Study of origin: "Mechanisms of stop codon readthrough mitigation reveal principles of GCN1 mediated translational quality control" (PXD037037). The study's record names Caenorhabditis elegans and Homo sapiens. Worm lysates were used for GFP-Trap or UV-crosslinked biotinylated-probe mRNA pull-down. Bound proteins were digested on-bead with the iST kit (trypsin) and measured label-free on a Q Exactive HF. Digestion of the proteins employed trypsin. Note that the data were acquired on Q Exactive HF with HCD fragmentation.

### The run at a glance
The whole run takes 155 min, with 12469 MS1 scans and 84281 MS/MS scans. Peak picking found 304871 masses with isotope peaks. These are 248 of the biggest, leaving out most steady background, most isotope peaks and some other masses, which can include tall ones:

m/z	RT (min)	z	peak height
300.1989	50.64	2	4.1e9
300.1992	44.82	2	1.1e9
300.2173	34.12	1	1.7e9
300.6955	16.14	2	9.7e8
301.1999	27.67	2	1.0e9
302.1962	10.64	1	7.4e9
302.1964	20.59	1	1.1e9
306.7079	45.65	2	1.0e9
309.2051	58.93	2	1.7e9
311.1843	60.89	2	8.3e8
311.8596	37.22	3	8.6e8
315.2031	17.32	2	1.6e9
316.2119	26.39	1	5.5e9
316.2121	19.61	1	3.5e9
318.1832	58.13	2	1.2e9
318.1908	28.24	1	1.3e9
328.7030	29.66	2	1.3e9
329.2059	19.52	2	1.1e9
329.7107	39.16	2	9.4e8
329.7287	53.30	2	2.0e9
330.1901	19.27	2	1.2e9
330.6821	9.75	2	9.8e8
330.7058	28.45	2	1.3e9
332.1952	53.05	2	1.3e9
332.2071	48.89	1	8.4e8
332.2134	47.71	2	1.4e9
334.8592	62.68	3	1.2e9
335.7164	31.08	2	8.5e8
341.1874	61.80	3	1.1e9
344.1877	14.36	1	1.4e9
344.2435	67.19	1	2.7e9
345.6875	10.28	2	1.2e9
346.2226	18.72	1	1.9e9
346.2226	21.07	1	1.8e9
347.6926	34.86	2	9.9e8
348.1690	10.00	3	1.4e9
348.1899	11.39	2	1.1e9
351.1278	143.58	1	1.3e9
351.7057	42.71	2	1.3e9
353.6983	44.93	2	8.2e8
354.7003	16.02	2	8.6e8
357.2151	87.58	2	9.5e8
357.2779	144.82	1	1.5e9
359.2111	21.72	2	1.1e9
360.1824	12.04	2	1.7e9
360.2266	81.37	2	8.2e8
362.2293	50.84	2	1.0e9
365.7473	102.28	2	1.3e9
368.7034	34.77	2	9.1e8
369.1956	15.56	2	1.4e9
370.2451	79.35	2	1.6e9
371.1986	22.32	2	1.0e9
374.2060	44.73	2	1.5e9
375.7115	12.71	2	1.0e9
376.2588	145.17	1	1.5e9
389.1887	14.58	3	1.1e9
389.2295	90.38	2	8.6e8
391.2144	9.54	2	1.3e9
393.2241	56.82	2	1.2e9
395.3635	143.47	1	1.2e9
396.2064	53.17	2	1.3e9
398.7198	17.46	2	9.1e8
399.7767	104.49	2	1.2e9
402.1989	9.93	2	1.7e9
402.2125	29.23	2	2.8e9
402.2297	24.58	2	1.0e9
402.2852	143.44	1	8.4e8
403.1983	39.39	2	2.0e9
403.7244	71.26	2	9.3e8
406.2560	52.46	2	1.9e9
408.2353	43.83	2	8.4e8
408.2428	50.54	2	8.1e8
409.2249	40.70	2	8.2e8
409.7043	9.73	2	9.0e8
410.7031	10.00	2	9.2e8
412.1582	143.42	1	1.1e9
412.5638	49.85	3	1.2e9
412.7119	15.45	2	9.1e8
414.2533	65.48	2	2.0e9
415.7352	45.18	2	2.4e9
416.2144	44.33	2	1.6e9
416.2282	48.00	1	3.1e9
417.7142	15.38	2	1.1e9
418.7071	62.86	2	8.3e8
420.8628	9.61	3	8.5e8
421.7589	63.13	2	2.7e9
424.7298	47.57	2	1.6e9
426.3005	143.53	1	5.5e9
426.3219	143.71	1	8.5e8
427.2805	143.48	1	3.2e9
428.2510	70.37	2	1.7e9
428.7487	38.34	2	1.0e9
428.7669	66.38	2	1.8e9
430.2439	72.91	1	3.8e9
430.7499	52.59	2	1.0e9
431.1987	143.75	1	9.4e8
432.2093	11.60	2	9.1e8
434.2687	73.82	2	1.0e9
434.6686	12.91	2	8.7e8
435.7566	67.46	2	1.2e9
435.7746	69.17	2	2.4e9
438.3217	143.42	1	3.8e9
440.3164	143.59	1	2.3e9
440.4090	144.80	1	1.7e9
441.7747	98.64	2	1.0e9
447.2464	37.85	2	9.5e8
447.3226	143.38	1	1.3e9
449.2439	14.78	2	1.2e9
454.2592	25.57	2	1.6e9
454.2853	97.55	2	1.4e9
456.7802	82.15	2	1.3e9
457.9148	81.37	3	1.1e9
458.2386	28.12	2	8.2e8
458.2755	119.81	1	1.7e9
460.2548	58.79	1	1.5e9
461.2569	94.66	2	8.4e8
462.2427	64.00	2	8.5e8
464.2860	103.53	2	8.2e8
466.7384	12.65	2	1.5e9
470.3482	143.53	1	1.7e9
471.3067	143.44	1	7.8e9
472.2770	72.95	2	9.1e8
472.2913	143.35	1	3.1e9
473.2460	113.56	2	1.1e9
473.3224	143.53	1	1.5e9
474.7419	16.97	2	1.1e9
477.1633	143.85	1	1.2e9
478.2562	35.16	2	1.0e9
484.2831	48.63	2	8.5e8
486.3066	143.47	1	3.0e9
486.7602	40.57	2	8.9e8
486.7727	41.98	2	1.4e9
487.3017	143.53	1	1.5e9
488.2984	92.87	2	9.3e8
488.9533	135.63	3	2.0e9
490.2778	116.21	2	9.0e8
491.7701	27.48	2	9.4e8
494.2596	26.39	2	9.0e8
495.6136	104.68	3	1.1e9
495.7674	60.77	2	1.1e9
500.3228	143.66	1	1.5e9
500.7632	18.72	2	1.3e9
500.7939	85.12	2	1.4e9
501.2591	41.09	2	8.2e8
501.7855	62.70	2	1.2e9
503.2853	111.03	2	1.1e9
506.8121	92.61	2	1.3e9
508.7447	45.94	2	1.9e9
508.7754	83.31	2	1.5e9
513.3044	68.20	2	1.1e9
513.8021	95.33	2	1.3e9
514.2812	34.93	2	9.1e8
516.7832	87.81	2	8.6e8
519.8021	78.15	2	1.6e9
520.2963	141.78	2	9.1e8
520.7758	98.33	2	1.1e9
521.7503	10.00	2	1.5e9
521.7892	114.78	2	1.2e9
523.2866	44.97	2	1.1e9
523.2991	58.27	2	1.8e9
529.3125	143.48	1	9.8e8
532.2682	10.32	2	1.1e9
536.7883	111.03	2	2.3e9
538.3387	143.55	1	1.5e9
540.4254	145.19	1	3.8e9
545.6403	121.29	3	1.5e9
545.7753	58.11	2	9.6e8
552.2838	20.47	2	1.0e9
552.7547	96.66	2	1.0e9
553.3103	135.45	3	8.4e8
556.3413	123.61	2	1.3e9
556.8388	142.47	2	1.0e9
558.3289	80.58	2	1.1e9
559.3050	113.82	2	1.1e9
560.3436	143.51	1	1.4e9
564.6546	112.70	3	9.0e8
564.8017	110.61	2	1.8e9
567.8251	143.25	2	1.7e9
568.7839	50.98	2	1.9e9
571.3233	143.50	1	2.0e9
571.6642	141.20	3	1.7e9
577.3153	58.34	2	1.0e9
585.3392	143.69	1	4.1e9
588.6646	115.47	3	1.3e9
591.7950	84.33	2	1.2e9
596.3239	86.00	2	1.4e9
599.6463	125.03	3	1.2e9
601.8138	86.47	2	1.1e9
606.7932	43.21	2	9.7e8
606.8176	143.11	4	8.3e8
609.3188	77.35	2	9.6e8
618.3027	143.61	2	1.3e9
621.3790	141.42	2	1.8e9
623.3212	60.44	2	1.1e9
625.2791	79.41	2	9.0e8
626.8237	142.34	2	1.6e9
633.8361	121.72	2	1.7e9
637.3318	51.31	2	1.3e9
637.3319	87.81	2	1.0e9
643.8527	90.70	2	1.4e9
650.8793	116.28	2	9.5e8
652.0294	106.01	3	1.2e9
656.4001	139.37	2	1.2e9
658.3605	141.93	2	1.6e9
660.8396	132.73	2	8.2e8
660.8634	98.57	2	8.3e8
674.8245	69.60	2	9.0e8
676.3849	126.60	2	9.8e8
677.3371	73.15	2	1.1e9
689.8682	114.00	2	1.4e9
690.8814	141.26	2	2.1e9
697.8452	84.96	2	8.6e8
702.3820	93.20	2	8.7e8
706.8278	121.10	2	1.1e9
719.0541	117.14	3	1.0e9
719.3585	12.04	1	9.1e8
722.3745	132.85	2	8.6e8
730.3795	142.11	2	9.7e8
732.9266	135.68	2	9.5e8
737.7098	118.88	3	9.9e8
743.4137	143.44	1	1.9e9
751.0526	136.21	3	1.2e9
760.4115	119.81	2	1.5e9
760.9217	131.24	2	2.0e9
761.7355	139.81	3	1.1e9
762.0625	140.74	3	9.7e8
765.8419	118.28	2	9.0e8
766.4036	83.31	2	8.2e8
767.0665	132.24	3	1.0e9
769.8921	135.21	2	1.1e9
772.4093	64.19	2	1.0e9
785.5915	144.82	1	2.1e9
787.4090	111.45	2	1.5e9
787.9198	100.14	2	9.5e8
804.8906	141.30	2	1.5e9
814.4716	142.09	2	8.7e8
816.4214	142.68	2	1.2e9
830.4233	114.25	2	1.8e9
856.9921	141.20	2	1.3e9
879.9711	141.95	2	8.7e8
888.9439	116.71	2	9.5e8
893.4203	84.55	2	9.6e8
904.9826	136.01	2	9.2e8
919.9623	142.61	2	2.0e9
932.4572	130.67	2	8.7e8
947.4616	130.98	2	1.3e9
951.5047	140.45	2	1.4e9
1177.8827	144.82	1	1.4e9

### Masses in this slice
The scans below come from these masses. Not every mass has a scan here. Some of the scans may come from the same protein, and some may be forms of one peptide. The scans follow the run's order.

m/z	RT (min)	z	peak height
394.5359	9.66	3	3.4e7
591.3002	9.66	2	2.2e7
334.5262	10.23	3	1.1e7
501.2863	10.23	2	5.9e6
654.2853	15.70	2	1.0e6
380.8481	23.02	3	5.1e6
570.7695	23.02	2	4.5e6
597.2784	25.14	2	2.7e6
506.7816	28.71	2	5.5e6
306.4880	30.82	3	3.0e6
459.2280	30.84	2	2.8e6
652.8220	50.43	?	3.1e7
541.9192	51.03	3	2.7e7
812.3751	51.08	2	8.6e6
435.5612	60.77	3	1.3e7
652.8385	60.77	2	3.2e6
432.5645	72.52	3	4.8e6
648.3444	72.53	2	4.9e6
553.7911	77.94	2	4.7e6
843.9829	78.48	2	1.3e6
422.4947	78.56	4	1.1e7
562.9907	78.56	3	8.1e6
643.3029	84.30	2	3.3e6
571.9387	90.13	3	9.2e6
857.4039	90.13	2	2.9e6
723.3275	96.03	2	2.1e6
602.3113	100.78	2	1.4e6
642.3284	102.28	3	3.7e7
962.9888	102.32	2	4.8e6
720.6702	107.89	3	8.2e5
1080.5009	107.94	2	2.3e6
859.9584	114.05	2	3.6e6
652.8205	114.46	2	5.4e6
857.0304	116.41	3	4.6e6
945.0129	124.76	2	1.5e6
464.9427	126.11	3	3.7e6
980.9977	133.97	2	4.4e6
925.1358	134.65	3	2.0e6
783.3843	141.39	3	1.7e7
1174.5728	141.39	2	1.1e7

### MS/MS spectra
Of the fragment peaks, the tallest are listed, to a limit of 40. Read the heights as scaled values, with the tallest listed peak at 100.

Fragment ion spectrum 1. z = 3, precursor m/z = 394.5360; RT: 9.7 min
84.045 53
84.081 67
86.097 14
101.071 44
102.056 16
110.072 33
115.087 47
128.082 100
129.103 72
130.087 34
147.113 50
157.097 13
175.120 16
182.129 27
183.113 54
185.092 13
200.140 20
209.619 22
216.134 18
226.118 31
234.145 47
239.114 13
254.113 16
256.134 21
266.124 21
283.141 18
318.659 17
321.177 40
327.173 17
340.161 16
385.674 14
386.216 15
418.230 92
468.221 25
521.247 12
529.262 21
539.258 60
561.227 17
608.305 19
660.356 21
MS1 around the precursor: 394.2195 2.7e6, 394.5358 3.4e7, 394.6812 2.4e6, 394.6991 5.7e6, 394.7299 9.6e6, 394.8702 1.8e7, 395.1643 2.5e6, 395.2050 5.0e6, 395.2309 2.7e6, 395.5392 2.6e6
Candidate: TTHQAPQPSSK
Certainty: 99%
From: Lipoamide acyltransferase component of branched-chain alpha-keto acid dehydrogenase complex, mitochondrial (dbt-1, Q23571)
Annotated peaks:
- 147.113: y1
- 234.145: y2
- 321.177: y3
- 418.230: y4
- 209.619: y4++
- 327.173: y9+++
- 340.161: b3
- 468.221: b4
- 539.258: b5
- 318.659: b6++
- 129.103: y1-H2O
- 130.087: y1-NH3
- 216.134: y2-H2O
- 529.262: y5-NH3
- 185.092: b2-H2O
- 521.247: b5-H2O
- 84.045: Imm-Q-NH3
- 84.081: Imm-K-NH3
- 101.071: Imm-Q
- 110.072: Imm-H

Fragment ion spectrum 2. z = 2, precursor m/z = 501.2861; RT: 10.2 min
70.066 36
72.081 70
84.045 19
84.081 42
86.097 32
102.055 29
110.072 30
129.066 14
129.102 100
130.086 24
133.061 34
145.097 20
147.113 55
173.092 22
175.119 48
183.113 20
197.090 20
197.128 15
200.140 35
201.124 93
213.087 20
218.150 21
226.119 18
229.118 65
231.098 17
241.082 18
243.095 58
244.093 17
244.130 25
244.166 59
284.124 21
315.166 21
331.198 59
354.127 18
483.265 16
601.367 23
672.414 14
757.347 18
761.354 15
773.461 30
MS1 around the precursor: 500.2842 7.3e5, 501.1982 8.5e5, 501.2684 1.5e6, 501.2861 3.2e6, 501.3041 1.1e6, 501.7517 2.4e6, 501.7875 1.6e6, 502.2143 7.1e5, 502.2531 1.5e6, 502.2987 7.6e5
Candidate: VETAAAKPSK
Certainty: 99%
From: Cytochrome b5 heme-binding domain-containing protein (cytb-5.2, O01816)
Annotated peaks:
- 147.113: y1
- 331.198: y3
- 601.367: y6
- 229.118: b2
- 129.102: y1-H2O
- 130.086: y1-NH3
- 201.124: a2
- 226.119: TAA-H2O internal
- 244.130: TAA internal
- 315.166: TAAA internal
- 70.066: Imm-P
- 72.081: Imm-V
- 84.045: Imm-E-H2O
- 84.081: Imm-K-NH3
- 102.055: Imm-E

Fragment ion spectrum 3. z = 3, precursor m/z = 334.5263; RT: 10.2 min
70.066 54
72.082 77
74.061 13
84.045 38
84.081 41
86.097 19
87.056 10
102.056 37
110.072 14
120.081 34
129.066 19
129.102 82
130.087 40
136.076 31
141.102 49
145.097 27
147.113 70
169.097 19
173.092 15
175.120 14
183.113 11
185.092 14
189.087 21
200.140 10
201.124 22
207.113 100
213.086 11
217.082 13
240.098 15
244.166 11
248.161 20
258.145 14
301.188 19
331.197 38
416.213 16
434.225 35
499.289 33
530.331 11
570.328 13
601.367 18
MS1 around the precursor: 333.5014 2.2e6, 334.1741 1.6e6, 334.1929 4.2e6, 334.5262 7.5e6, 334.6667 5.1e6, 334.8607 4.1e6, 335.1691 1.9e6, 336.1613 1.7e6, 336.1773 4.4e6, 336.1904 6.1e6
The same neutral mass as scan 2, in a different charge state and at about the same time. Recurring here: scan 2's y1, y3 and y6.
Candidate: VETAAAKPSK
Certainty: 85%
Alternative assignments: something else (prob. 15%)
From: Cytochrome b5 heme-binding domain-containing protein (cytb-5.2, O01816)
Annotated peaks:
- 147.113: y1
- 74.061: y1++
- 331.197: y3
- 530.331: y5
- 601.367: y6
- 301.188: y6++
- 129.102: y1-H2O
- 130.087: y1-NH3
- 201.124: a2
- 70.066: Imm-P
- 72.082: Imm-V
- 84.045: Imm-E-H2O
- 84.081: Imm-K-NH3
- 102.056: Imm-E

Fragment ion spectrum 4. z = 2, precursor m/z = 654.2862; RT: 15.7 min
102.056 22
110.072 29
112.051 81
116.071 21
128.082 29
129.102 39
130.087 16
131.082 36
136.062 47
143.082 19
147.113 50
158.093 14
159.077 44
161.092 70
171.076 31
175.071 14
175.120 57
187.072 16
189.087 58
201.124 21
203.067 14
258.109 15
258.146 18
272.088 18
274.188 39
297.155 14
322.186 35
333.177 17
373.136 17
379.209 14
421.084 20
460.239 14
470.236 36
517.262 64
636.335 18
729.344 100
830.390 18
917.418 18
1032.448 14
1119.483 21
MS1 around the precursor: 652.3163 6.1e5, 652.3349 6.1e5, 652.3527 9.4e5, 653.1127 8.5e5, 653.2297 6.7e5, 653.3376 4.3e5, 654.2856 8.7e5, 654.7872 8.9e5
Candidate: TSSDSTPDGPSEK
Certainty: 99%
From: PLAT domain-containing protein (CELE_ZK616.8, Q9N4M8)
Annotated peaks:
- 147.113: y1
- 460.239: y4
- 517.262: y5
- 729.344: y7
- 830.390: y8
- 917.418: y9
- 1032.448: y10
- 1119.483: y11
- 189.087: b2
- 129.102: y1-H2O
- 130.087: y1-NH3
- 258.146: y2-H2O
- 171.076: b2-H2O
- 258.109: b3-H2O
- 373.136: b4-H2O
- 161.092: a2
- 175.071: SS internal
- 203.067: SD internal
- 102.056: Imm-E

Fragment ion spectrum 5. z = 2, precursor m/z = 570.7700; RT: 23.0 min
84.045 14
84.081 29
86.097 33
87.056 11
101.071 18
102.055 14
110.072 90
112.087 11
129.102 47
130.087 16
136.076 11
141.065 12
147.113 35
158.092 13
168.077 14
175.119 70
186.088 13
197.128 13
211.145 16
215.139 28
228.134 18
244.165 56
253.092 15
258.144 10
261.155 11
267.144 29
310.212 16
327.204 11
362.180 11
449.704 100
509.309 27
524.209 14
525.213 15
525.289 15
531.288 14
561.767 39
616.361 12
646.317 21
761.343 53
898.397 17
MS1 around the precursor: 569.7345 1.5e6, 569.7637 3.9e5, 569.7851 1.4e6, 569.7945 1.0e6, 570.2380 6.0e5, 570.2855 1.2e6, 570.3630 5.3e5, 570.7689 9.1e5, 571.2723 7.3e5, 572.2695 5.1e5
Candidate: ELHDDNIER
Certainty: 99%
From: rRNA biogenesis protein RRP36 (CELE_T22H9.1, Q8MNX1)
Annotated peaks:
- 175.119: y1
- 531.288: y4
- 646.317: y5
- 761.343: y6
- 898.397: y7
- 449.704: y7++
- 158.092: y1-NH3
- 362.180: b3-H2O
- 102.055: a1
- 215.139: a2
- 561.767: p-H2O++
- 228.134: NI internal
- 253.092: HD internal
- 84.045: Imm-E-H2O
- 86.097: Imm-L/I
- 87.056: Imm-N
- 110.072: Imm-H
- 112.087: Imm-R-NH3

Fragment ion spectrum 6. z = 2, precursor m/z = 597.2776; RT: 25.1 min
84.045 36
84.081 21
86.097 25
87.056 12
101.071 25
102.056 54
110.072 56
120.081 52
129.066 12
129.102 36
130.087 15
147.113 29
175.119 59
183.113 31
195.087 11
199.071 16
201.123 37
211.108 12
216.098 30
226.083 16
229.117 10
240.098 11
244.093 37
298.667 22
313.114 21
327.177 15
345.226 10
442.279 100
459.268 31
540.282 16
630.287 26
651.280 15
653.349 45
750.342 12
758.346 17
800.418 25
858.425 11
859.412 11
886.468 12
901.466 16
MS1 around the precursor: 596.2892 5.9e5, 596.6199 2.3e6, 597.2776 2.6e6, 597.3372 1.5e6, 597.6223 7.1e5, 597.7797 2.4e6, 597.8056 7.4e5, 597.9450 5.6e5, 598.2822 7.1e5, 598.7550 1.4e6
Candidate: NESLVENM[Oxidation]NK
Certainty: 90%
From: Uncharacterized protein B0035.15 (B0035.15, Q17439)
Annotated peaks:
- 147.113: y1
- 651.280: y5
- 750.342: y6
- 244.093: b2
- 129.102: y1-H2O
- 130.087: y1-NH3
- 886.468: y8-CH4SO
- 226.083: b2-H2O
- 313.114: b3-H2O
- 87.056: a1
- 216.098: a2
- 84.045: Imm-E-H2O
- 84.081: Imm-K-NH3
- 86.097: Imm-L/I
- 102.056: Imm-E
Likely co-fragmented peptide: ERETNQETFGHNAVR, 3+, precursor 596.62. Ions: y1 175.119, y3 345.226, y4 459.268, b5 630.287, y6 653.349, b6 758.346, y7 800.418, y8 901.466

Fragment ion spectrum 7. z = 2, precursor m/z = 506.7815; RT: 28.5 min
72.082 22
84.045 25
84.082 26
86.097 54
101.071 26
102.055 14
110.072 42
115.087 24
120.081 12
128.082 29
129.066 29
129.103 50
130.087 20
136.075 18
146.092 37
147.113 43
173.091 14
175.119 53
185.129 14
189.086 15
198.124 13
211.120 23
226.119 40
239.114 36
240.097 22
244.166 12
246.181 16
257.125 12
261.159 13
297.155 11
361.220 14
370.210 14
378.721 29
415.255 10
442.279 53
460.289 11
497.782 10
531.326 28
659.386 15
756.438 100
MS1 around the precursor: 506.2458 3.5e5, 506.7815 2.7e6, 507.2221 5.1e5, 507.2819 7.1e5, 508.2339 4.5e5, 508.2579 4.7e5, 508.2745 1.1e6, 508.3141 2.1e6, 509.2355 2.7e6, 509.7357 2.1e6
Candidate: QQPQAVSVR
Certainty: 99%
From: Uncharacterized integrin beta-like protein C05D9.3 (C05D9.3, Q9GYK2)
Annotated peaks:
- 175.119: y1
- 361.220: y3
- 460.289: y4
- 531.326: y5
- 659.386: y6
- 756.438: y7
- 378.721: y7++
- 257.125: b2
- 442.279: y4-H2O
- 370.210: y7-NH3++
- 239.114: b2-H2O
- 240.097: b2-NH3
- 101.071: a1
- 198.124: QP-CO internal
- 226.119: QP internal
- 297.155: PQA internal
- 72.082: Imm-V
- 84.045: Imm-Q-NH3

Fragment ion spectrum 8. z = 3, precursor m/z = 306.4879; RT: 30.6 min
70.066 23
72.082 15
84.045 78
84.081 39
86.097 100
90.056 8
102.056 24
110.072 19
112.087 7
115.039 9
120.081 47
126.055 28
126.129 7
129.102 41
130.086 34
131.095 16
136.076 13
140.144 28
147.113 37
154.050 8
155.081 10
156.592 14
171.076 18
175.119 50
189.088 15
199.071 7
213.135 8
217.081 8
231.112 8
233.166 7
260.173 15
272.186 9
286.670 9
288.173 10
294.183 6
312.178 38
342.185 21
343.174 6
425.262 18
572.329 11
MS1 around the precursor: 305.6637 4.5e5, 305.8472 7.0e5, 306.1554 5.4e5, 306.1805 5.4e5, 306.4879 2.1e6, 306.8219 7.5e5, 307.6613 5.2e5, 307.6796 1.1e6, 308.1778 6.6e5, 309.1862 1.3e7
Candidate: ESEFLHR
Certainty: 98%
From: Uncharacterized protein B0035.15 (B0035.15, Q17439)
Annotated peaks:
- 175.119: y1
- 312.178: y2
- 156.592: y2++
- 425.262: y3
- 213.135: y3++
- 572.329: y4
- 286.670: y4++
- 217.081: b2
- 342.185: y5-H2O++
- 199.071: b2-H2O
- 102.056: a1
- 189.088: a2
- 84.045: Imm-E-H2O
- 86.097: Imm-L/I
- 110.072: Imm-H
- 112.087: Imm-R-NH3
- 120.081: Imm-F

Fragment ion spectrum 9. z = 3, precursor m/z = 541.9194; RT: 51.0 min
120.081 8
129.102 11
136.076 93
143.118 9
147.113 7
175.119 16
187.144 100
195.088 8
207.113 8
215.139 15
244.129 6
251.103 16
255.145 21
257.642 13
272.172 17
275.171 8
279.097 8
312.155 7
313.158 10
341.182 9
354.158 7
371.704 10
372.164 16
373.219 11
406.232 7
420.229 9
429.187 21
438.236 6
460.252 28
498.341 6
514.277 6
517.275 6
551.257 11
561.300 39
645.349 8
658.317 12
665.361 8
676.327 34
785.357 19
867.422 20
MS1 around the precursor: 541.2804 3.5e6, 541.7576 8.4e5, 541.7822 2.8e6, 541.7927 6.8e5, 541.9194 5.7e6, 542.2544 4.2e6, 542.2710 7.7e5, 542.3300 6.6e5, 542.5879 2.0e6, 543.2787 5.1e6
Candidate: AYHGIQDYDTSTPR
Certainty: 99%
From: Probable phytanoyl-CoA dioxygenase (ZK550.6, O62515)
Annotated peaks:
- 175.119: y1
- 272.172: y2
- 373.219: y3
- 460.252: y4
- 561.300: y5
- 676.327: y6
- 372.164: b3
- 429.187: b4
- 785.357: b7
- 255.145: y2-NH3
- 658.317: y6-H2O
- 354.158: b3-H2O
- 207.113: a2
- 195.088: HG internal
- 251.103: DY-CO internal
- 279.097: DY internal
- 136.076: Imm-Y

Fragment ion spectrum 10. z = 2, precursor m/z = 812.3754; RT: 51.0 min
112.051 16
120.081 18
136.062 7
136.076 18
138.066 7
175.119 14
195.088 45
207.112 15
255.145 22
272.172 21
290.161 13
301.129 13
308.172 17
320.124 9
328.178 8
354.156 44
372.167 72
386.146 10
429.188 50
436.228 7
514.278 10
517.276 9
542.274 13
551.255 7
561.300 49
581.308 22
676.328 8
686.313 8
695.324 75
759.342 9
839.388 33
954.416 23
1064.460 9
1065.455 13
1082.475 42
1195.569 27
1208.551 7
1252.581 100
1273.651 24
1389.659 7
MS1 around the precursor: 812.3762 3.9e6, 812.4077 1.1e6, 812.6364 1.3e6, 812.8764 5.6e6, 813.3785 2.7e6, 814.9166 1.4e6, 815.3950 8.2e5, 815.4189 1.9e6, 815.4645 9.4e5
Same neutral mass as scan 9, in a different charge state and at about the same time. The peaks in common include scan 9's b3, b4, y1, y2, y5 and y6.
Candidate: AYHGIQDYDTSTPR
Certainty: 99%
From: Probable phytanoyl-CoA dioxygenase (ZK550.6, O62515)
Annotated peaks:
- 175.119: y1
- 272.172: y2
- 561.300: y5
- 676.328: y6
- 839.388: y7
- 954.416: y8
- 1082.475: y9
- 1195.569: y10
- 1252.581: y11
- 695.324: y12++
- 372.167: b3
- 429.188: b4
- 542.274: b5
- 255.145: y2-NH3
- 1064.460: y9-H2O
- 1065.455: y9-NH3
- 686.313: y12-H2O++
- 354.156: b3-H2O
- 207.112: a2
- 514.278: a5
- 195.088: HG internal
- 301.129: YH internal
- 308.172: HGI internal
- 436.228: HGIQ internal
- 136.076: Imm-Y

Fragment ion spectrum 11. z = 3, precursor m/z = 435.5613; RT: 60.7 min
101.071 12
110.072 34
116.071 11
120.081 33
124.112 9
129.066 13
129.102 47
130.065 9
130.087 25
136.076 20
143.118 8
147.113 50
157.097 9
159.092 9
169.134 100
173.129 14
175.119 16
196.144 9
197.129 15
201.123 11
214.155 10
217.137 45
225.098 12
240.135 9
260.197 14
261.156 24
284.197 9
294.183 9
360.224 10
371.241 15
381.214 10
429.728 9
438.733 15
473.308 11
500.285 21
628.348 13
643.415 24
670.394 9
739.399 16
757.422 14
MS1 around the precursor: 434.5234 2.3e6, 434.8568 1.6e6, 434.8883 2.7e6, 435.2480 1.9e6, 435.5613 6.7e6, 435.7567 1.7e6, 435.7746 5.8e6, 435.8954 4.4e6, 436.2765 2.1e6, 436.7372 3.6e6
Candidate: LMPSHSATVSFK
Certainty: 90%
From: Uncharacterized integrin beta-like protein C05D9.3 (C05D9.3, Q9GYK2)
Annotated peaks:
- 147.113: y1
- 294.183: y2
- 381.214: y3
- 739.399: y7
- 438.733: y8++
- 129.102: y1-H2O
- 130.087: y1-NH3
- 429.728: y8-H2O++
- 217.137: a2
- 110.072: Imm-H
- 120.081: Imm-F

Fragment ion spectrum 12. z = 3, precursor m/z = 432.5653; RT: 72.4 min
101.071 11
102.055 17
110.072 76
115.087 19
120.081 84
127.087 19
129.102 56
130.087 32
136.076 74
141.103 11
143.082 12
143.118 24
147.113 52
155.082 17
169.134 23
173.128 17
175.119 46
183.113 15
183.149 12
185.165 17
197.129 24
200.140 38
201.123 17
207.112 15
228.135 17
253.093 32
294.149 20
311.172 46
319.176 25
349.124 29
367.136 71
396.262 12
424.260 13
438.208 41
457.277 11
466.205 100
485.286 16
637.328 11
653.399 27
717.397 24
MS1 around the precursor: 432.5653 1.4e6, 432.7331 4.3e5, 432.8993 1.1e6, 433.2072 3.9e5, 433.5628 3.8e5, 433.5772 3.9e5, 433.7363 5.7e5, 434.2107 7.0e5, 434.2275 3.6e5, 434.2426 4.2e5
Candidate: HDNVIPVNIM[Oxidation]K
Certainty: 99%
From: Lipoamide acyltransferase component of branched-chain alpha-keto acid dehydrogenase complex, mitochondrial (dbt-1, Q23571)
Annotated peaks:
- 147.113: y1
- 294.149: y2
- 717.397: y6
- 253.093: b2
- 367.136: b3
- 466.205: b4
- 129.102: y1-H2O
- 130.087: y1-NH3
- 457.277: y4-CH4SO
- 653.399: y6-CH4SO
- 349.124: b3-H2O
- 438.208: a4
- 311.172: PVN internal
- 110.072: Imm-H

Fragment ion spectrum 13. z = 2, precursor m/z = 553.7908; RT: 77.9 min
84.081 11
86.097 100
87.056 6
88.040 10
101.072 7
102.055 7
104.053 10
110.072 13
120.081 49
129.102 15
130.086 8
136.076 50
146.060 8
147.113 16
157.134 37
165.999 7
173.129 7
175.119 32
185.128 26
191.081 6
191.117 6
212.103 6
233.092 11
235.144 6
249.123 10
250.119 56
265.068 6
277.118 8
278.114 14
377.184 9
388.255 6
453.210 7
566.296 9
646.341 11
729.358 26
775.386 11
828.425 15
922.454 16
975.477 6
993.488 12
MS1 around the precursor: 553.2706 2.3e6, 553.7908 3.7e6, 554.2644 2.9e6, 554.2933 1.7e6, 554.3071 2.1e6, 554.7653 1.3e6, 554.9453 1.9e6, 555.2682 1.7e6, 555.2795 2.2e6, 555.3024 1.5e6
Candidate: IAFEEEQLK
Certainty: 99%
From: ZM domain-containing protein (CELE_F56C9.6, H2KY89)
Annotated peaks:
- 147.113: y1
- 388.255: y3
- 646.341: y5
- 775.386: y6
- 922.454: y7
- 993.488: y8
- 185.128: b2
- 129.102: y1-H2O
- 130.086: y1-NH3
- 975.477: y8-H2O
- 157.134: a2
- 249.123: FE-CO internal
- 277.118: FE internal
- 84.081: Imm-K-NH3
- 86.097: Imm-L/I
- 101.072: Imm-Q
- 102.055: Imm-E
- 120.081: Imm-F

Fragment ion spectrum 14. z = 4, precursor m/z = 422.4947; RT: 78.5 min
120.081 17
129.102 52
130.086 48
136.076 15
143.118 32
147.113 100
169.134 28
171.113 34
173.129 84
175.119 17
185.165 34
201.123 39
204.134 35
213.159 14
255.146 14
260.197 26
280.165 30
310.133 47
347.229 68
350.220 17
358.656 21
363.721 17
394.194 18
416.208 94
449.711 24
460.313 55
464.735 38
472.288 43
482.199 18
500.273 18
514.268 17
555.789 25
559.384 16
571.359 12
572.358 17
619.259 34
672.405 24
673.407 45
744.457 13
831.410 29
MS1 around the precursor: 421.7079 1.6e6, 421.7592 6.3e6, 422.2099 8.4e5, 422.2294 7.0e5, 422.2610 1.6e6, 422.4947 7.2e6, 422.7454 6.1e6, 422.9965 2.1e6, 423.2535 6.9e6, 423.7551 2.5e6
Candidate: LVHGATHDPVTVISIK
Certainty: 99%
From: MIF-like protein mif-2 (mif-2, Q18785)
Annotated peaks:
- 147.113: y1
- 260.197: y2
- 347.229: y3
- 460.313: y4
- 559.384: y5
- 213.159: b2
- 350.220: b3
- 831.410: b8
- 416.208: b8++
- 464.735: b9++
- 514.268: b10++
- 129.102: y1-H2O
- 130.086: y1-NH3
- 555.789: b11-H2O++
- 185.165: a2
- 173.129: VT-CO internal
- 201.123: VT internal

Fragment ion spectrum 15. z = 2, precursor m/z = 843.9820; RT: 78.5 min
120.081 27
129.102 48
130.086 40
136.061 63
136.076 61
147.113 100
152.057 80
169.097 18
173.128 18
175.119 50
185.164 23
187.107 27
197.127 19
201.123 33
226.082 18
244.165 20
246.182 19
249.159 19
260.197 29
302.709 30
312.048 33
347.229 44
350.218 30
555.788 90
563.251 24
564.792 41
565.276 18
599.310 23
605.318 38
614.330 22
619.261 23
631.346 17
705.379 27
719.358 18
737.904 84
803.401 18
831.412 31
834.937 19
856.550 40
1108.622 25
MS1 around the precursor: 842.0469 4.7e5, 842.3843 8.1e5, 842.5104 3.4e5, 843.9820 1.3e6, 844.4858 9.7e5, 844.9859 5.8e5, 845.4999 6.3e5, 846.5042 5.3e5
The same neutral mass as scan 14, in a different charge state and at about the same time. Recurring here: scan 14's b3, b8, y1, y2 and y3.
Candidate: LVHGATHDPVTVISIK
Certainty: 99%
From: MIF-like protein mif-2 (mif-2, Q18785)
Annotated peaks:
- 147.113: y1
- 260.197: y2
- 347.229: y3
- 856.550: y8
- 737.904: y14++
- 350.218: b3
- 831.412: b8
- 564.792: b11++
- 614.330: b12++
- 129.102: y1-H2O
- 130.086: y1-NH3
- 555.788: b11-H2O++
- 605.318: b12-H2O++
- 705.379: b14-H2O++
- 185.164: a2
- 173.128: VT-CO internal
- 197.127: PV internal
- 201.123: VT internal

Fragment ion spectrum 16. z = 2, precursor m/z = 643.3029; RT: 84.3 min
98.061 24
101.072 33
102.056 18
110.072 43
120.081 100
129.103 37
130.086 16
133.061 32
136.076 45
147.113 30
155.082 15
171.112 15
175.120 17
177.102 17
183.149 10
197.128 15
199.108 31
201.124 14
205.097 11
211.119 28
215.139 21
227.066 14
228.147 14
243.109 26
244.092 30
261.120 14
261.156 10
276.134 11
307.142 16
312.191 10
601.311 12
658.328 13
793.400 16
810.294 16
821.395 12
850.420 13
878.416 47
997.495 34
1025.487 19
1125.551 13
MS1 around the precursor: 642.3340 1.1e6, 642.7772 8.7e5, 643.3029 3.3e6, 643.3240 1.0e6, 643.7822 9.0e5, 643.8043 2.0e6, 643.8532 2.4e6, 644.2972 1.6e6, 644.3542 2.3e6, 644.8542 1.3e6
Candidate: ARPFEGYGFQN
Certainty: 99%
From: rRNA biogenesis protein RRP36 (CELE_T22H9.1, Q8MNX1)
Annotated peaks:
- 133.061: y1
- 261.120: y2
- 228.147: b2
- 601.311: b5
- 658.328: b6
- 821.395: b7
- 878.416: b8
- 1025.487: b9
- 243.109: y2-H2O
- 244.092: y2-NH3
- 211.119: b2-NH3
- 793.400: a7
- 850.420: a8
- 997.495: a9
- 177.102: GF-CO internal
- 205.097: GF internal
- 276.134: FQ internal
- 101.072: Imm-Q
- 102.056: Imm-E
- 120.081: Imm-F
- 136.076: Imm-Y

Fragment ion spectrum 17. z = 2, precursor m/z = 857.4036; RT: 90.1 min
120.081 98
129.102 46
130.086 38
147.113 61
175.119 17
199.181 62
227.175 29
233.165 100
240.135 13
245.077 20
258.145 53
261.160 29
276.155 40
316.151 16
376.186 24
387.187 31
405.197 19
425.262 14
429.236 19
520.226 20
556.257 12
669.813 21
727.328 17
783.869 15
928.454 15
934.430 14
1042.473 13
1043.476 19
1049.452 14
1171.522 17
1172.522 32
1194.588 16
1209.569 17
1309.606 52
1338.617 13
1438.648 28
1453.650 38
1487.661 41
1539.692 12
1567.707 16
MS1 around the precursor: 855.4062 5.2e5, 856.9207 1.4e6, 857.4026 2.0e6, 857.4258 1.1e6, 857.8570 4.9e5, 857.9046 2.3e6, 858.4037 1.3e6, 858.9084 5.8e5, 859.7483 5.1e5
Candidate: FLDEYQRLEDEEK
Certainty: 99%
From: Uncharacterized protein B0035.15 (B0035.15, Q17439)
Annotated peaks:
- 147.113: y1
- 276.155: y2
- 405.197: y3
- 520.226: y4
- 1209.569: y9
- 1338.617: y10
- 669.813: y10++
- 1453.650: y11
- 727.328: y11++
- 783.869: y12++
- 261.160: b2
- 376.186: b3
- 1194.588: b9
- 1309.606: b10
- 1438.648: b11
- 129.102: y1-H2O
- 130.086: y1-NH3
- 258.145: y2-H2O
- 387.187: y3-H2O
- 233.165: a2
- 245.077: DE internal
- 120.081: Imm-F

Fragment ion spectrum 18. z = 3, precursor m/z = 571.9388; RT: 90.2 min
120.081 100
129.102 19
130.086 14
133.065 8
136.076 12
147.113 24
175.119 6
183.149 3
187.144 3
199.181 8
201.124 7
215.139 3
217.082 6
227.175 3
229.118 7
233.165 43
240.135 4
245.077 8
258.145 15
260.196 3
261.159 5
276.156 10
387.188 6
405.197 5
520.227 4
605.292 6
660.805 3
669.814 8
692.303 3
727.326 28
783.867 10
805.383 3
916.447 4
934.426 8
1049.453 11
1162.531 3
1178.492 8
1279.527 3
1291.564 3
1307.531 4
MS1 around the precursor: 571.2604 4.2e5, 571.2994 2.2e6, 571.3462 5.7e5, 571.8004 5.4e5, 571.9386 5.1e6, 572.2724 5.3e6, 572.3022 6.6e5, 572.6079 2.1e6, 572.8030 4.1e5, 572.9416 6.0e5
Same neutral mass as scan 17, in a different charge state and at about the same time. Recurring here: scan 17's b2, y1, y2, y3, y4, y10++, y11++ and y12++.
Candidate: FLDEYQRLEDEEK
Certainty: 99%
From: Uncharacterized protein B0035.15 (B0035.15, Q17439)
Annotated peaks:
- 147.113: y1
- 276.156: y2
- 405.197: y3
- 520.227: y4
- 605.292: y9++
- 669.814: y10++
- 727.326: y11++
- 783.867: y12++
- 261.159: b2
- 129.102: y1-H2O
- 130.086: y1-NH3
- 258.145: y2-H2O
- 387.188: y3-H2O
- 660.805: y10-H2O++
- 233.165: a2
- 201.124: LD-CO internal
- 217.082: DE-CO internal
- 229.118: LD internal
- 245.077: DE internal
- 120.081: Imm-F
- 136.076: Imm-Y

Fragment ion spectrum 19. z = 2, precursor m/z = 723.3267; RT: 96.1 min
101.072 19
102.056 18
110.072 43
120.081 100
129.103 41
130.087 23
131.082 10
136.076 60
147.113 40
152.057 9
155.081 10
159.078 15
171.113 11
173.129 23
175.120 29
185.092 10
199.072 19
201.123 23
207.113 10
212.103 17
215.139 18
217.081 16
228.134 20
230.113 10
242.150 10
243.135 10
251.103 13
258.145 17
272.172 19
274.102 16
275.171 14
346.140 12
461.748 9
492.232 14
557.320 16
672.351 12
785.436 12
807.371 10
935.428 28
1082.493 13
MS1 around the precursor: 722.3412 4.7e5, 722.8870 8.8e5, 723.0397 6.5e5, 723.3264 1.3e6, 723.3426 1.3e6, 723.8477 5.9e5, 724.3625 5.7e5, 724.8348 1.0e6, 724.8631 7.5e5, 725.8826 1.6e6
Candidate: ESFFGASDISEEK
Certainty: 99%
From: Arrestin domain-containing protein 17 (arrd-17, O45782)
Annotated peaks:
- 147.113: y1
- 492.232: y4
- 807.371: y7
- 935.428: y9
- 1082.493: y10
- 217.081: b2
- 129.103: y1-H2O
- 130.087: y1-NH3
- 258.145: y2-H2O
- 199.072: b2-H2O
- 346.140: b3-H2O
- 102.056: a1
- 274.102: ASD internal
- 120.081: Imm-F

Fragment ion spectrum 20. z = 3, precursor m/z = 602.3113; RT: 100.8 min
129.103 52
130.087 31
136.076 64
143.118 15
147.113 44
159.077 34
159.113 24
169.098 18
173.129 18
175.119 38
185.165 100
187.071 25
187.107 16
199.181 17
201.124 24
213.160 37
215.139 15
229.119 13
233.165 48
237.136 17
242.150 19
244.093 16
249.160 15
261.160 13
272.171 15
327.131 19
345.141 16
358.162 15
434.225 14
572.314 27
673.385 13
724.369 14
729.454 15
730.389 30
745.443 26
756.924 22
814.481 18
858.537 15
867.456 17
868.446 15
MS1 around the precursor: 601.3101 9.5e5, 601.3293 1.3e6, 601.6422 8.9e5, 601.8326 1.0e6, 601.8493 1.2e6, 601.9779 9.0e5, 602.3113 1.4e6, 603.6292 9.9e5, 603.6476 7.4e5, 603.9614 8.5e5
Candidate: none found

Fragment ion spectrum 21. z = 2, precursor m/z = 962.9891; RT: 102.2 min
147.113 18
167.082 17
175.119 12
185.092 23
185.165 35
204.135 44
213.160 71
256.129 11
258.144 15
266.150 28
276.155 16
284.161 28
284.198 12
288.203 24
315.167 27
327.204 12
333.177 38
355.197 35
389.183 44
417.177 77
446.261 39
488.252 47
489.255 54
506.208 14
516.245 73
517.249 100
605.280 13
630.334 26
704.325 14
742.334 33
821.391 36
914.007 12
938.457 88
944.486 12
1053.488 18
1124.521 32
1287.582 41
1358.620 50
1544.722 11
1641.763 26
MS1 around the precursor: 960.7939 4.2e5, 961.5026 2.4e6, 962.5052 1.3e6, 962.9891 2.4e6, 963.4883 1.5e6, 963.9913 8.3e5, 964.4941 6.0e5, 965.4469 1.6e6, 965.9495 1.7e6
Candidate: VLAPSVAYADPVHVDDEK
Certainty: 99%
From: Piwi domain-containing protein (csr-1, H2KZD5)
Annotated peaks:
- 147.113: y1
- 276.155: y2
- 506.208: y4
- 605.280: y5
- 742.334: y6
- 938.457: y8
- 1053.488: y9
- 1124.521: y10
- 1287.582: y11
- 1358.620: y12
- 1544.722: y14
- 1641.763: y15
- 821.391: y15++
- 213.160: b2
- 284.198: b3
- 258.144: y2-H2O
- 185.165: a2
- 256.129: APS internal
- 266.150: PSV-H2O internal
- 284.161: PSV internal
- 355.197: APSV internal

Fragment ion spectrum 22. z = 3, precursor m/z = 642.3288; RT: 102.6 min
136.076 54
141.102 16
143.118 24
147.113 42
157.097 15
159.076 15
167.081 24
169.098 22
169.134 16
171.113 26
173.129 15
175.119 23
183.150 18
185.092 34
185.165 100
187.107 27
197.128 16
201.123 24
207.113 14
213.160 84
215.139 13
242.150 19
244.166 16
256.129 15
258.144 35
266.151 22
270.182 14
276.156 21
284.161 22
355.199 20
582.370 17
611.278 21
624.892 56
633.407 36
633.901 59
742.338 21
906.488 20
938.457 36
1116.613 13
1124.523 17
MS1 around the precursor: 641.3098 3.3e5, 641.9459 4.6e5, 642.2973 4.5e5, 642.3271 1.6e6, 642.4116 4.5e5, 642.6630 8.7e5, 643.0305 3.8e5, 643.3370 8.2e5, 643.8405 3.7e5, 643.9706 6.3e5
Same neutral mass as scan 21, at another charge and at about the same time. Shared peaks include that scan's b2, y1, y2, y6, y8 and y10.
Candidate: VLAPSVAYADPVHVDDEK
Certainty: 90%
From: Piwi domain-containing protein (csr-1, H2KZD5)
Annotated peaks:
- 147.113: y1
- 276.156: y2
- 742.338: y6
- 938.457: y8
- 1124.523: y10
- 213.160: b2
- 258.144: y2-H2O
- 185.165: a2
- 256.129: APS internal
- 266.151: PSV-H2O internal
- 284.161: PSV internal
- 355.199: APSV internal
- 136.076: Imm-Y

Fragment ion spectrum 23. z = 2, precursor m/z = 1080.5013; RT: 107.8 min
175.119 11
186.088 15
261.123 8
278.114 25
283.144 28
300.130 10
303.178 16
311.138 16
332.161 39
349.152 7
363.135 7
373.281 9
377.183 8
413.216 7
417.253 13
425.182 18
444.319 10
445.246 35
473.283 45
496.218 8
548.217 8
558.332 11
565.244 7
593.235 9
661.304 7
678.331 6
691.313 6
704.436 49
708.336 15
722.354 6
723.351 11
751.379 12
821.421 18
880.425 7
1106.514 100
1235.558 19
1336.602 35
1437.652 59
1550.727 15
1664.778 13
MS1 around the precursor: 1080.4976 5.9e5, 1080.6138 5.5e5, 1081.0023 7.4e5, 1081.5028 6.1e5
Candidate: FYNANLTTEPEEYDAVGAR
Certainty: 99%
From: Calponin homology domain-containing protein (ebp-2, Q9XXA2)
Annotated peaks:
- 175.119: y1
- 303.178: y3
- 473.283: y5
- 751.379: y7
- 880.425: y8
- 1106.514: y10
- 1235.558: y11
- 1336.602: y12
- 1437.652: y13
- 1550.727: y14
- 1664.778: y15
- 311.138: b2
- 425.182: b3
- 496.218: b4
- 723.351: b6
- 593.235: b5-NH3
- 283.144: a2
- 186.088: NA internal
- 278.114: YN internal
- 300.130: NAN internal
- 349.152: YNA internal
- 413.216: NANL internal

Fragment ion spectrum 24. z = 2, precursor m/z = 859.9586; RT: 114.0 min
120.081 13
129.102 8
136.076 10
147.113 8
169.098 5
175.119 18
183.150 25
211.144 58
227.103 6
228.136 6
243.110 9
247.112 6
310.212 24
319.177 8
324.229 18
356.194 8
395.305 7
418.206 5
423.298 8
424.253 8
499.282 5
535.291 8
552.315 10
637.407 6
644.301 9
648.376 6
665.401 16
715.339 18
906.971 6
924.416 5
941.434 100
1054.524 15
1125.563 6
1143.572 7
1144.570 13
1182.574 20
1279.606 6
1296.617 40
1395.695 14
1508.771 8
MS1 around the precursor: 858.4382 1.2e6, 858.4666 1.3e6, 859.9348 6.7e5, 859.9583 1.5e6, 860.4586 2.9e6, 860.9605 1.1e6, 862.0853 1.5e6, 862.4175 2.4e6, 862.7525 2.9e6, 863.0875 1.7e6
Candidate: IPLVNGAIPEAPENER
Certainty: 99%
From: Transmembrane protein (CELE_F55A12.2, H2KYZ8)
Annotated peaks:
- 175.119: y1
- 418.206: y3
- 644.301: y5
- 715.339: y6
- 941.434: y8
- 1054.524: y9
- 1125.563: y10
- 1182.574: y11
- 1296.617: y12
- 1395.695: y13
- 1508.771: y14
- 211.144: b2
- 324.229: b3
- 423.298: b4
- 665.401: b7
- 924.416: y8-NH3
- 1279.606: y12-NH3
- 648.376: b7-NH3
- 183.150: a2
- 395.305: a4
- 637.407: a7
- 169.098: AP internal
- 227.103: PE internal
- 243.110: NGA internal
- 310.212: PLV internal
- 356.194: NGAI internal
- 552.315: PLVNGA internal

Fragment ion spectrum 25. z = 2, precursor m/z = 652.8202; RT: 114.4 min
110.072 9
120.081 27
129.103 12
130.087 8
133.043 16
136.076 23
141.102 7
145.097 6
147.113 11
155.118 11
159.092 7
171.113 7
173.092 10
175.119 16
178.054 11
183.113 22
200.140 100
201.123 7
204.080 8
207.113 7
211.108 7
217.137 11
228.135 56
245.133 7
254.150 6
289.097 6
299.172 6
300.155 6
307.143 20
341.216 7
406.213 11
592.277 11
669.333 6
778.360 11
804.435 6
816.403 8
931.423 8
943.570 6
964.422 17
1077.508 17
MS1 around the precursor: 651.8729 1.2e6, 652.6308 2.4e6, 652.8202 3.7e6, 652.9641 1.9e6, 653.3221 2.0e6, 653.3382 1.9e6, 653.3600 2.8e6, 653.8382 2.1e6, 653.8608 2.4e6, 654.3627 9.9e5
Candidate: NILGEWGEVC[Carbamidomethyl]K
Certainty: 99%
From: Mesencephalic astrocyte-derived neurotrophic factor homolog (manf-1, Q9N3B0)
Annotated peaks:
- 147.113: y1
- 307.143: y2
- 406.213: y3
- 592.277: y5
- 778.360: y6
- 964.422: y8
- 1077.508: y9
- 228.135: b2
- 341.216: b3
- 129.103: y1-H2O
- 130.087: y1-NH3
- 211.108: b2-NH3
- 200.140: a2
- 171.113: LG internal
- 300.155: LGE internal
- 133.043: Imm-C(cam)
- 159.092: Imm-W

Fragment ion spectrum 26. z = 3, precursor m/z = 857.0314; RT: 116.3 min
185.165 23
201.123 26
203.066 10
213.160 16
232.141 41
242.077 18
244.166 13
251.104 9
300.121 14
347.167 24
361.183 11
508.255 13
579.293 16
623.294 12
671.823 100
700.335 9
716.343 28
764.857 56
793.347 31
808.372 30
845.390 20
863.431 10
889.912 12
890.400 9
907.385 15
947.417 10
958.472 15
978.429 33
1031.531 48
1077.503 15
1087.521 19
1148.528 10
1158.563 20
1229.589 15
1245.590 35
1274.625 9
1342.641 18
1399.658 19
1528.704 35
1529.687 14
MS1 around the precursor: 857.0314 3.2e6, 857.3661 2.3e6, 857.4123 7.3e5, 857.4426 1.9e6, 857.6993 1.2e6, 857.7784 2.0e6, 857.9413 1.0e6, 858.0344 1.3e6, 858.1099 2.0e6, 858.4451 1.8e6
Candidate: DSGSSNGADYSPSDAAELEHAFGER
Certainty: 99%
From: Argonaute protein hrde-1 (hrde-1, Q09249)
Annotated peaks:
- 361.183: y3
- 508.255: y4
- 579.293: y5
- 716.343: y6
- 845.390: y7
- 958.472: y8
- 1087.521: y9
- 1158.563: y10
- 1229.589: y11
- 1528.704: y14
- 764.857: y14++
- 808.372: y15++
- 889.912: y16++
- 947.417: y17++
- 203.066: b2
- 242.077: b3-H2O
- 300.121: PSD internal

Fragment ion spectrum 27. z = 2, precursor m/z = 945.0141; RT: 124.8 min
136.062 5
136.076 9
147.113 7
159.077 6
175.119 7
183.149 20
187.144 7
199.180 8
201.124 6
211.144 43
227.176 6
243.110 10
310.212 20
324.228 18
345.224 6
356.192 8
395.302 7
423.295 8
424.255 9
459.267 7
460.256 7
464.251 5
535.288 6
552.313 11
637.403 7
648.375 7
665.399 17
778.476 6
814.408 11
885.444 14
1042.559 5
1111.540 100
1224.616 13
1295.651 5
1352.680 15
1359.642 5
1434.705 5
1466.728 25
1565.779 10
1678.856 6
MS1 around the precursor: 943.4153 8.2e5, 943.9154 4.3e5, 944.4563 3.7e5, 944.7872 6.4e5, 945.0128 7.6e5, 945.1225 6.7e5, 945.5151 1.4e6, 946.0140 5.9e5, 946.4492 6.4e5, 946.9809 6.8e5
Against scan 24, this peptide measures about 170.11 Da heavier. Recurring here: scan 24's b2, b3, b4 and b7. Moved by the same mass: scan 24's y1 to 345.224 (y3 here), y5 to 814.408 (y7 here), y6 to 885.444 (y8 here), y8 to 1111.540 (y10 here), y9 to 1224.616 (y11 here).
Candidate: IPLVNGAIPEAPENERVA
Certainty: 99%
From: Transmembrane protein (CELE_F55A12.2, H2KYZ8)
Annotated peaks:
- 345.224: y3
- 814.408: y7
- 885.444: y8
- 1111.540: y10
- 1224.616: y11
- 1295.651: y12
- 1352.680: y13
- 1466.728: y14
- 1565.779: y15
- 1678.856: y16
- 211.144: b2
- 324.228: b3
- 423.295: b4
- 665.399: b7
- 778.476: b8
- 648.375: b7-NH3
- 183.149: a2
- 395.302: a4
- 637.403: a7
- 243.110: NGA internal
- 310.212: PLV internal
- 356.192: NGAI internal
- 424.255: PLVN internal
- 552.313: PLVNGA internal

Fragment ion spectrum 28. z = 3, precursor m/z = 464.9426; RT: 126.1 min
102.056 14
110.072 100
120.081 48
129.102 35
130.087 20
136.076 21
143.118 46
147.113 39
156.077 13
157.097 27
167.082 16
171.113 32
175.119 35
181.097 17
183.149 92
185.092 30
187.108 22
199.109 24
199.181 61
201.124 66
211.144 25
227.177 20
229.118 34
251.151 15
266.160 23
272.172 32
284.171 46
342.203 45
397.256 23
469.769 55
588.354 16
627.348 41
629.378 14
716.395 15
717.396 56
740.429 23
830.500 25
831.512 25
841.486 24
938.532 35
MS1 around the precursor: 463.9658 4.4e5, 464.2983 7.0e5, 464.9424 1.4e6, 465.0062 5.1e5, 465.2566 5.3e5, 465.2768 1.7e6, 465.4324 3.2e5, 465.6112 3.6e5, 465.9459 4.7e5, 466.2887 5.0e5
Candidate: ILDLPTITEIHK
Certainty: 99%
From: TAFII55 protein conserved region domain-containing protein (taf-7.2, Q9NEW8)
Annotated peaks:
- 147.113: y1
- 284.171: y2
- 397.256: y3
- 627.348: y5
- 740.429: y6
- 841.486: y7
- 938.532: y8
- 469.769: y8++
- 227.177: b2
- 342.203: b3
- 129.102: y1-H2O
- 130.087: y1-NH3
- 266.160: y2-H2O
- 199.181: a2
- 102.056: Imm-E
- 110.072: Imm-H

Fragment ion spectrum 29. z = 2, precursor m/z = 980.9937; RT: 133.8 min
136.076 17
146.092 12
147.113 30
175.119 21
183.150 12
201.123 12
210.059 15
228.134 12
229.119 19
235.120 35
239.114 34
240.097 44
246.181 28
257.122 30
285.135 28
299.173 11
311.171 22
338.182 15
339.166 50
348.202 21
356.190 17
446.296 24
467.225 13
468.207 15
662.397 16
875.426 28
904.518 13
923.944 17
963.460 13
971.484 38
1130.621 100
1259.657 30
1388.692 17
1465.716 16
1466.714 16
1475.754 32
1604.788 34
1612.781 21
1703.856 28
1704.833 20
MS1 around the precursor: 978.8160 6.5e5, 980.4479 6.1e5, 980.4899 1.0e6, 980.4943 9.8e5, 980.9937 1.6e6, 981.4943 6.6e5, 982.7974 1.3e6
Candidate: QQVESEEPELEFVQLR via the M+1 peak
Certainty: 90%
Annotated peaks:
- 175.119: y1
- 662.397: y5
- 904.518: y7
- 1130.621: y9
- 1259.657: y10
- 1388.692: y11
- 1475.754: y12
- 1604.788: y13
- 1703.856: y14
- 257.122: b2
- 356.190: b3
- 239.114: b2-H2O
- 240.097: b2-NH3
- 338.182: b3-H2O
- 339.166: b3-NH3
- 467.225: b4-H2O
- 468.207: b4-NH3
- 971.484: p-H2O++
- 201.123: VE-CO internal
- 228.134: QV internal
- 229.119: VE internal

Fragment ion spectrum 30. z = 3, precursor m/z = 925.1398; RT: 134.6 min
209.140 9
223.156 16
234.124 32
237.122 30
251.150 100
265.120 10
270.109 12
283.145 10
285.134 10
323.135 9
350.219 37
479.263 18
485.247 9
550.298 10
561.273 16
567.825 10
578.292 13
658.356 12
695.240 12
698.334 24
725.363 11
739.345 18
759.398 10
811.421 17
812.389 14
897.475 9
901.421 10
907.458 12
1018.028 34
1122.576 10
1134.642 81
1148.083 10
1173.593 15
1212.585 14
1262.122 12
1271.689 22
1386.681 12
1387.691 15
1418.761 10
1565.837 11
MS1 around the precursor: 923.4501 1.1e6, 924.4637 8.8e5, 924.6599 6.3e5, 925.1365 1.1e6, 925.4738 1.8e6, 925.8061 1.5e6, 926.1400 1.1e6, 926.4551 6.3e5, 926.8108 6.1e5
Candidate: IHVEMEPGDTVFFHPILIHGSGANR
Certainty: 90%
From: Probable phytanoyl-CoA dioxygenase (ZK550.6, O62515)
Annotated peaks:
- 561.273: y6
- 698.334: y7
- 811.421: y8
- 1134.642: y11
- 567.825: y11++
- 1271.689: y12
- 1418.761: y13
- 1565.837: y14
- 1018.028: y19++
- 1148.083: y21++
- 1212.585: y22++
- 1262.122: y23++
- 251.150: b2
- 350.219: b3
- 479.263: b4
- 739.345: b6
- 223.156: a2
- 270.109: PGD internal
- 285.134: FH internal

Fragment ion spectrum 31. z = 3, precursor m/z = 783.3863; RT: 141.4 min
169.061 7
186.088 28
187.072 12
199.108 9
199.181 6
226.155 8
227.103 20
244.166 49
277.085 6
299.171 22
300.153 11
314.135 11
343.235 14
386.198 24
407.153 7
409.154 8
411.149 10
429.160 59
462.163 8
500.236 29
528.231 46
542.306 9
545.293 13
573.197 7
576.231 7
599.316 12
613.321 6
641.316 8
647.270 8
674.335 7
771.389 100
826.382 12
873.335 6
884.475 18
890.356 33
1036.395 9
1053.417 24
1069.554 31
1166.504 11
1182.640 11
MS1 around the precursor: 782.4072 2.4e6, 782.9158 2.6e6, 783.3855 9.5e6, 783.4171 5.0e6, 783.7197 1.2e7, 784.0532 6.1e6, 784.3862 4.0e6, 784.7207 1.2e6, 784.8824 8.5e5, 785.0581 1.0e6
Candidate: DAIEM[Oxidation]ANEYLIGQLPESDVPK
Certainty: 99%
From: Cytochrome b5 heme-binding domain-containing protein (cytb-5.2, O01816)
Annotated peaks:
- 244.166: y2
- 343.235: y3
- 545.293: y5
- 674.335: y6
- 771.389: y7
- 386.198: y7++
- 884.475: y8
- 1069.554: y10
- 1182.640: y11
- 187.072: b2
- 300.153: b3
- 576.231: b5
- 647.270: b6
- 890.356: b8
- 1053.417: b9
- 1166.504: b10
- 226.155: y2-H2O
- 169.061: b2-H2O
- 873.335: b8-NH3
- 1036.395: b9-NH3
- 186.088: AN internal
- 199.108: PE-CO internal
- 227.103: PE internal
- 277.085: EM[Oxidation] internal
- 299.171: IGQ internal
- 314.135: PES internal
- 429.160: PESD internal
- 462.163: EM[Oxidation]AN internal
- 528.231: PESDV internal

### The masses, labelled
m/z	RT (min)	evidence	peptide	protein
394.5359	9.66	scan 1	TTHQAPQPSSK	dbt-1
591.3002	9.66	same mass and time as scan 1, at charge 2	TTHQAPQPSSK	dbt-1
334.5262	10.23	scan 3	VETAAAKPSK	cytb-5.2
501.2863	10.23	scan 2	VETAAAKPSK	cytb-5.2
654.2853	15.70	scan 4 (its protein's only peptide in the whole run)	TSSDSTPDGPSEK	PLAT domain-containing protein (Q9N4M8) (rests on one peptide)
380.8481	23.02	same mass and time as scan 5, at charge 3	ELHDDNIER	rRNA biogenesis protein RRP36 (Q8MNX1)
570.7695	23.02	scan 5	ELHDDNIER	rRNA biogenesis protein RRP36 (Q8MNX1)
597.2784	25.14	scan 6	NESLVENM[Oxidation]NK	B0035.15
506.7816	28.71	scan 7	QQPQAVSVR	C05D9.3
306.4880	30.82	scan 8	ESEFLHR	B0035.15
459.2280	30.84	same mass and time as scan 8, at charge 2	ESEFLHR	B0035.15
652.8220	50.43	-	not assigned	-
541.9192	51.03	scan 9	AYHGIQDYDTSTPR	ZK550.6
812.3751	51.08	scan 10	AYHGIQDYDTSTPR	ZK550.6
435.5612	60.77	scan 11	LMPSHSATVSFK	C05D9.3
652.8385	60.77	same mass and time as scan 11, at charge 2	LMPSHSATVSFK	C05D9.3
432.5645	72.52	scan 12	HDNVIPVNIM[Oxidation]K	dbt-1
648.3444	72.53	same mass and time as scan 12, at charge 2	HDNVIPVNIM[Oxidation]K	dbt-1
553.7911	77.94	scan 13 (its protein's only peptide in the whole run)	IAFEEEQLK	ZM domain-containing protein (H2KY89) (rests on one peptide)
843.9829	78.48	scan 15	LVHGATHDPVTVISIK	mif-2
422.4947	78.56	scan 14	LVHGATHDPVTVISIK	mif-2
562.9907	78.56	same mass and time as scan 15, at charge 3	LVHGATHDPVTVISIK	mif-2
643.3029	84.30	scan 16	ARPFEGYGFQN	rRNA biogenesis protein RRP36 (Q8MNX1)
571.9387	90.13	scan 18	FLDEYQRLEDEEK	B0035.15
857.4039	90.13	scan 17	FLDEYQRLEDEEK	B0035.15
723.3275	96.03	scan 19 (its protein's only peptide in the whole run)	ESFFGASDISEEK	arrd-17 (rests on one peptide)
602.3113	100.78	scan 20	not assigned	-
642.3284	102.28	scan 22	VLAPSVAYADPVHVDDEK	csr-1
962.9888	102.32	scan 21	VLAPSVAYADPVHVDDEK	csr-1
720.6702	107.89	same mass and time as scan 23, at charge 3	FYNANLTTEPEEYDAVGAR	ebp-2
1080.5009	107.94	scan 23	FYNANLTTEPEEYDAVGAR	ebp-2
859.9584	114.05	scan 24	IPLVNGAIPEAPENER	Transmembrane protein (H2KYZ8)
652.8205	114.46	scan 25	NILGEWGEVC[Carbamidomethyl]K	manf-1
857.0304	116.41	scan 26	DSGSSNGADYSPSDAAELEHAFGER	hrde-1
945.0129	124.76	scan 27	IPLVNGAIPEAPENERVA	Transmembrane protein (H2KYZ8)
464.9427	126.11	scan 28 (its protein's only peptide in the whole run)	ILDLPTITEIHK	taf-7.2 (rests on one peptide)
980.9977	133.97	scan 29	QQVESEEPELEFVQLR via the M+1 peak	-
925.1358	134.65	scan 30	IHVEMEPGDTVFFHPILIHGSGANR	ZK550.6
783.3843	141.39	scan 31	DAIEM[Oxidation]ANEYLIGQLPESDVPK	cytb-5.2
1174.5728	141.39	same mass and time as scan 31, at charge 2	DAIEM[Oxidation]ANEYLIGQLPESDVPK	cytb-5.2

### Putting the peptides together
- Scans 1 and 12: 2 peptides of Lipoamide acyltransferase component of branched-chain alpha-keto acid dehydrogenase complex, mitochondrial (dbt-1, Q23571). These scans cover residues 199-209 and 401-411 of its 448 residues.
- Scans 2, 3 and 31: 2 peptides of Cytochrome b5 heme-binding domain-containing protein (cytb-5.2, O01816). These scans cover residues 69-99 of its 141 residues.
- Scans 5 and 16: 2 peptides of rRNA biogenesis protein RRP36 (CELE_T22H9.1, Q8MNX1). These scans cover residues 388-396 and 447-457 of its 457 residues.
- Scans 6, 8, 17 and 18: 3 peptides of Uncharacterized protein B0035.15 (B0035.15, Q17439). These scans cover residues 60-69, 91-97 and 225-237 of its 283 residues.
- Scans 7 and 11: 2 peptides of Uncharacterized integrin beta-like protein C05D9.3 (C05D9.3, Q9GYK2). These scans cover residues 102-122 of its 423 residues.
- Scans 9, 10 and 30: 2 peptides of Probable phytanoyl-CoA dioxygenase (ZK550.6, O62515). These scans cover residues 199-237 of its 312 residues.
- Scans 24 and 27: 2 peptides of Transmembrane protein (CELE_F55A12.2, H2KYZ8). These scans cover residues 290-307 of its 307 residues.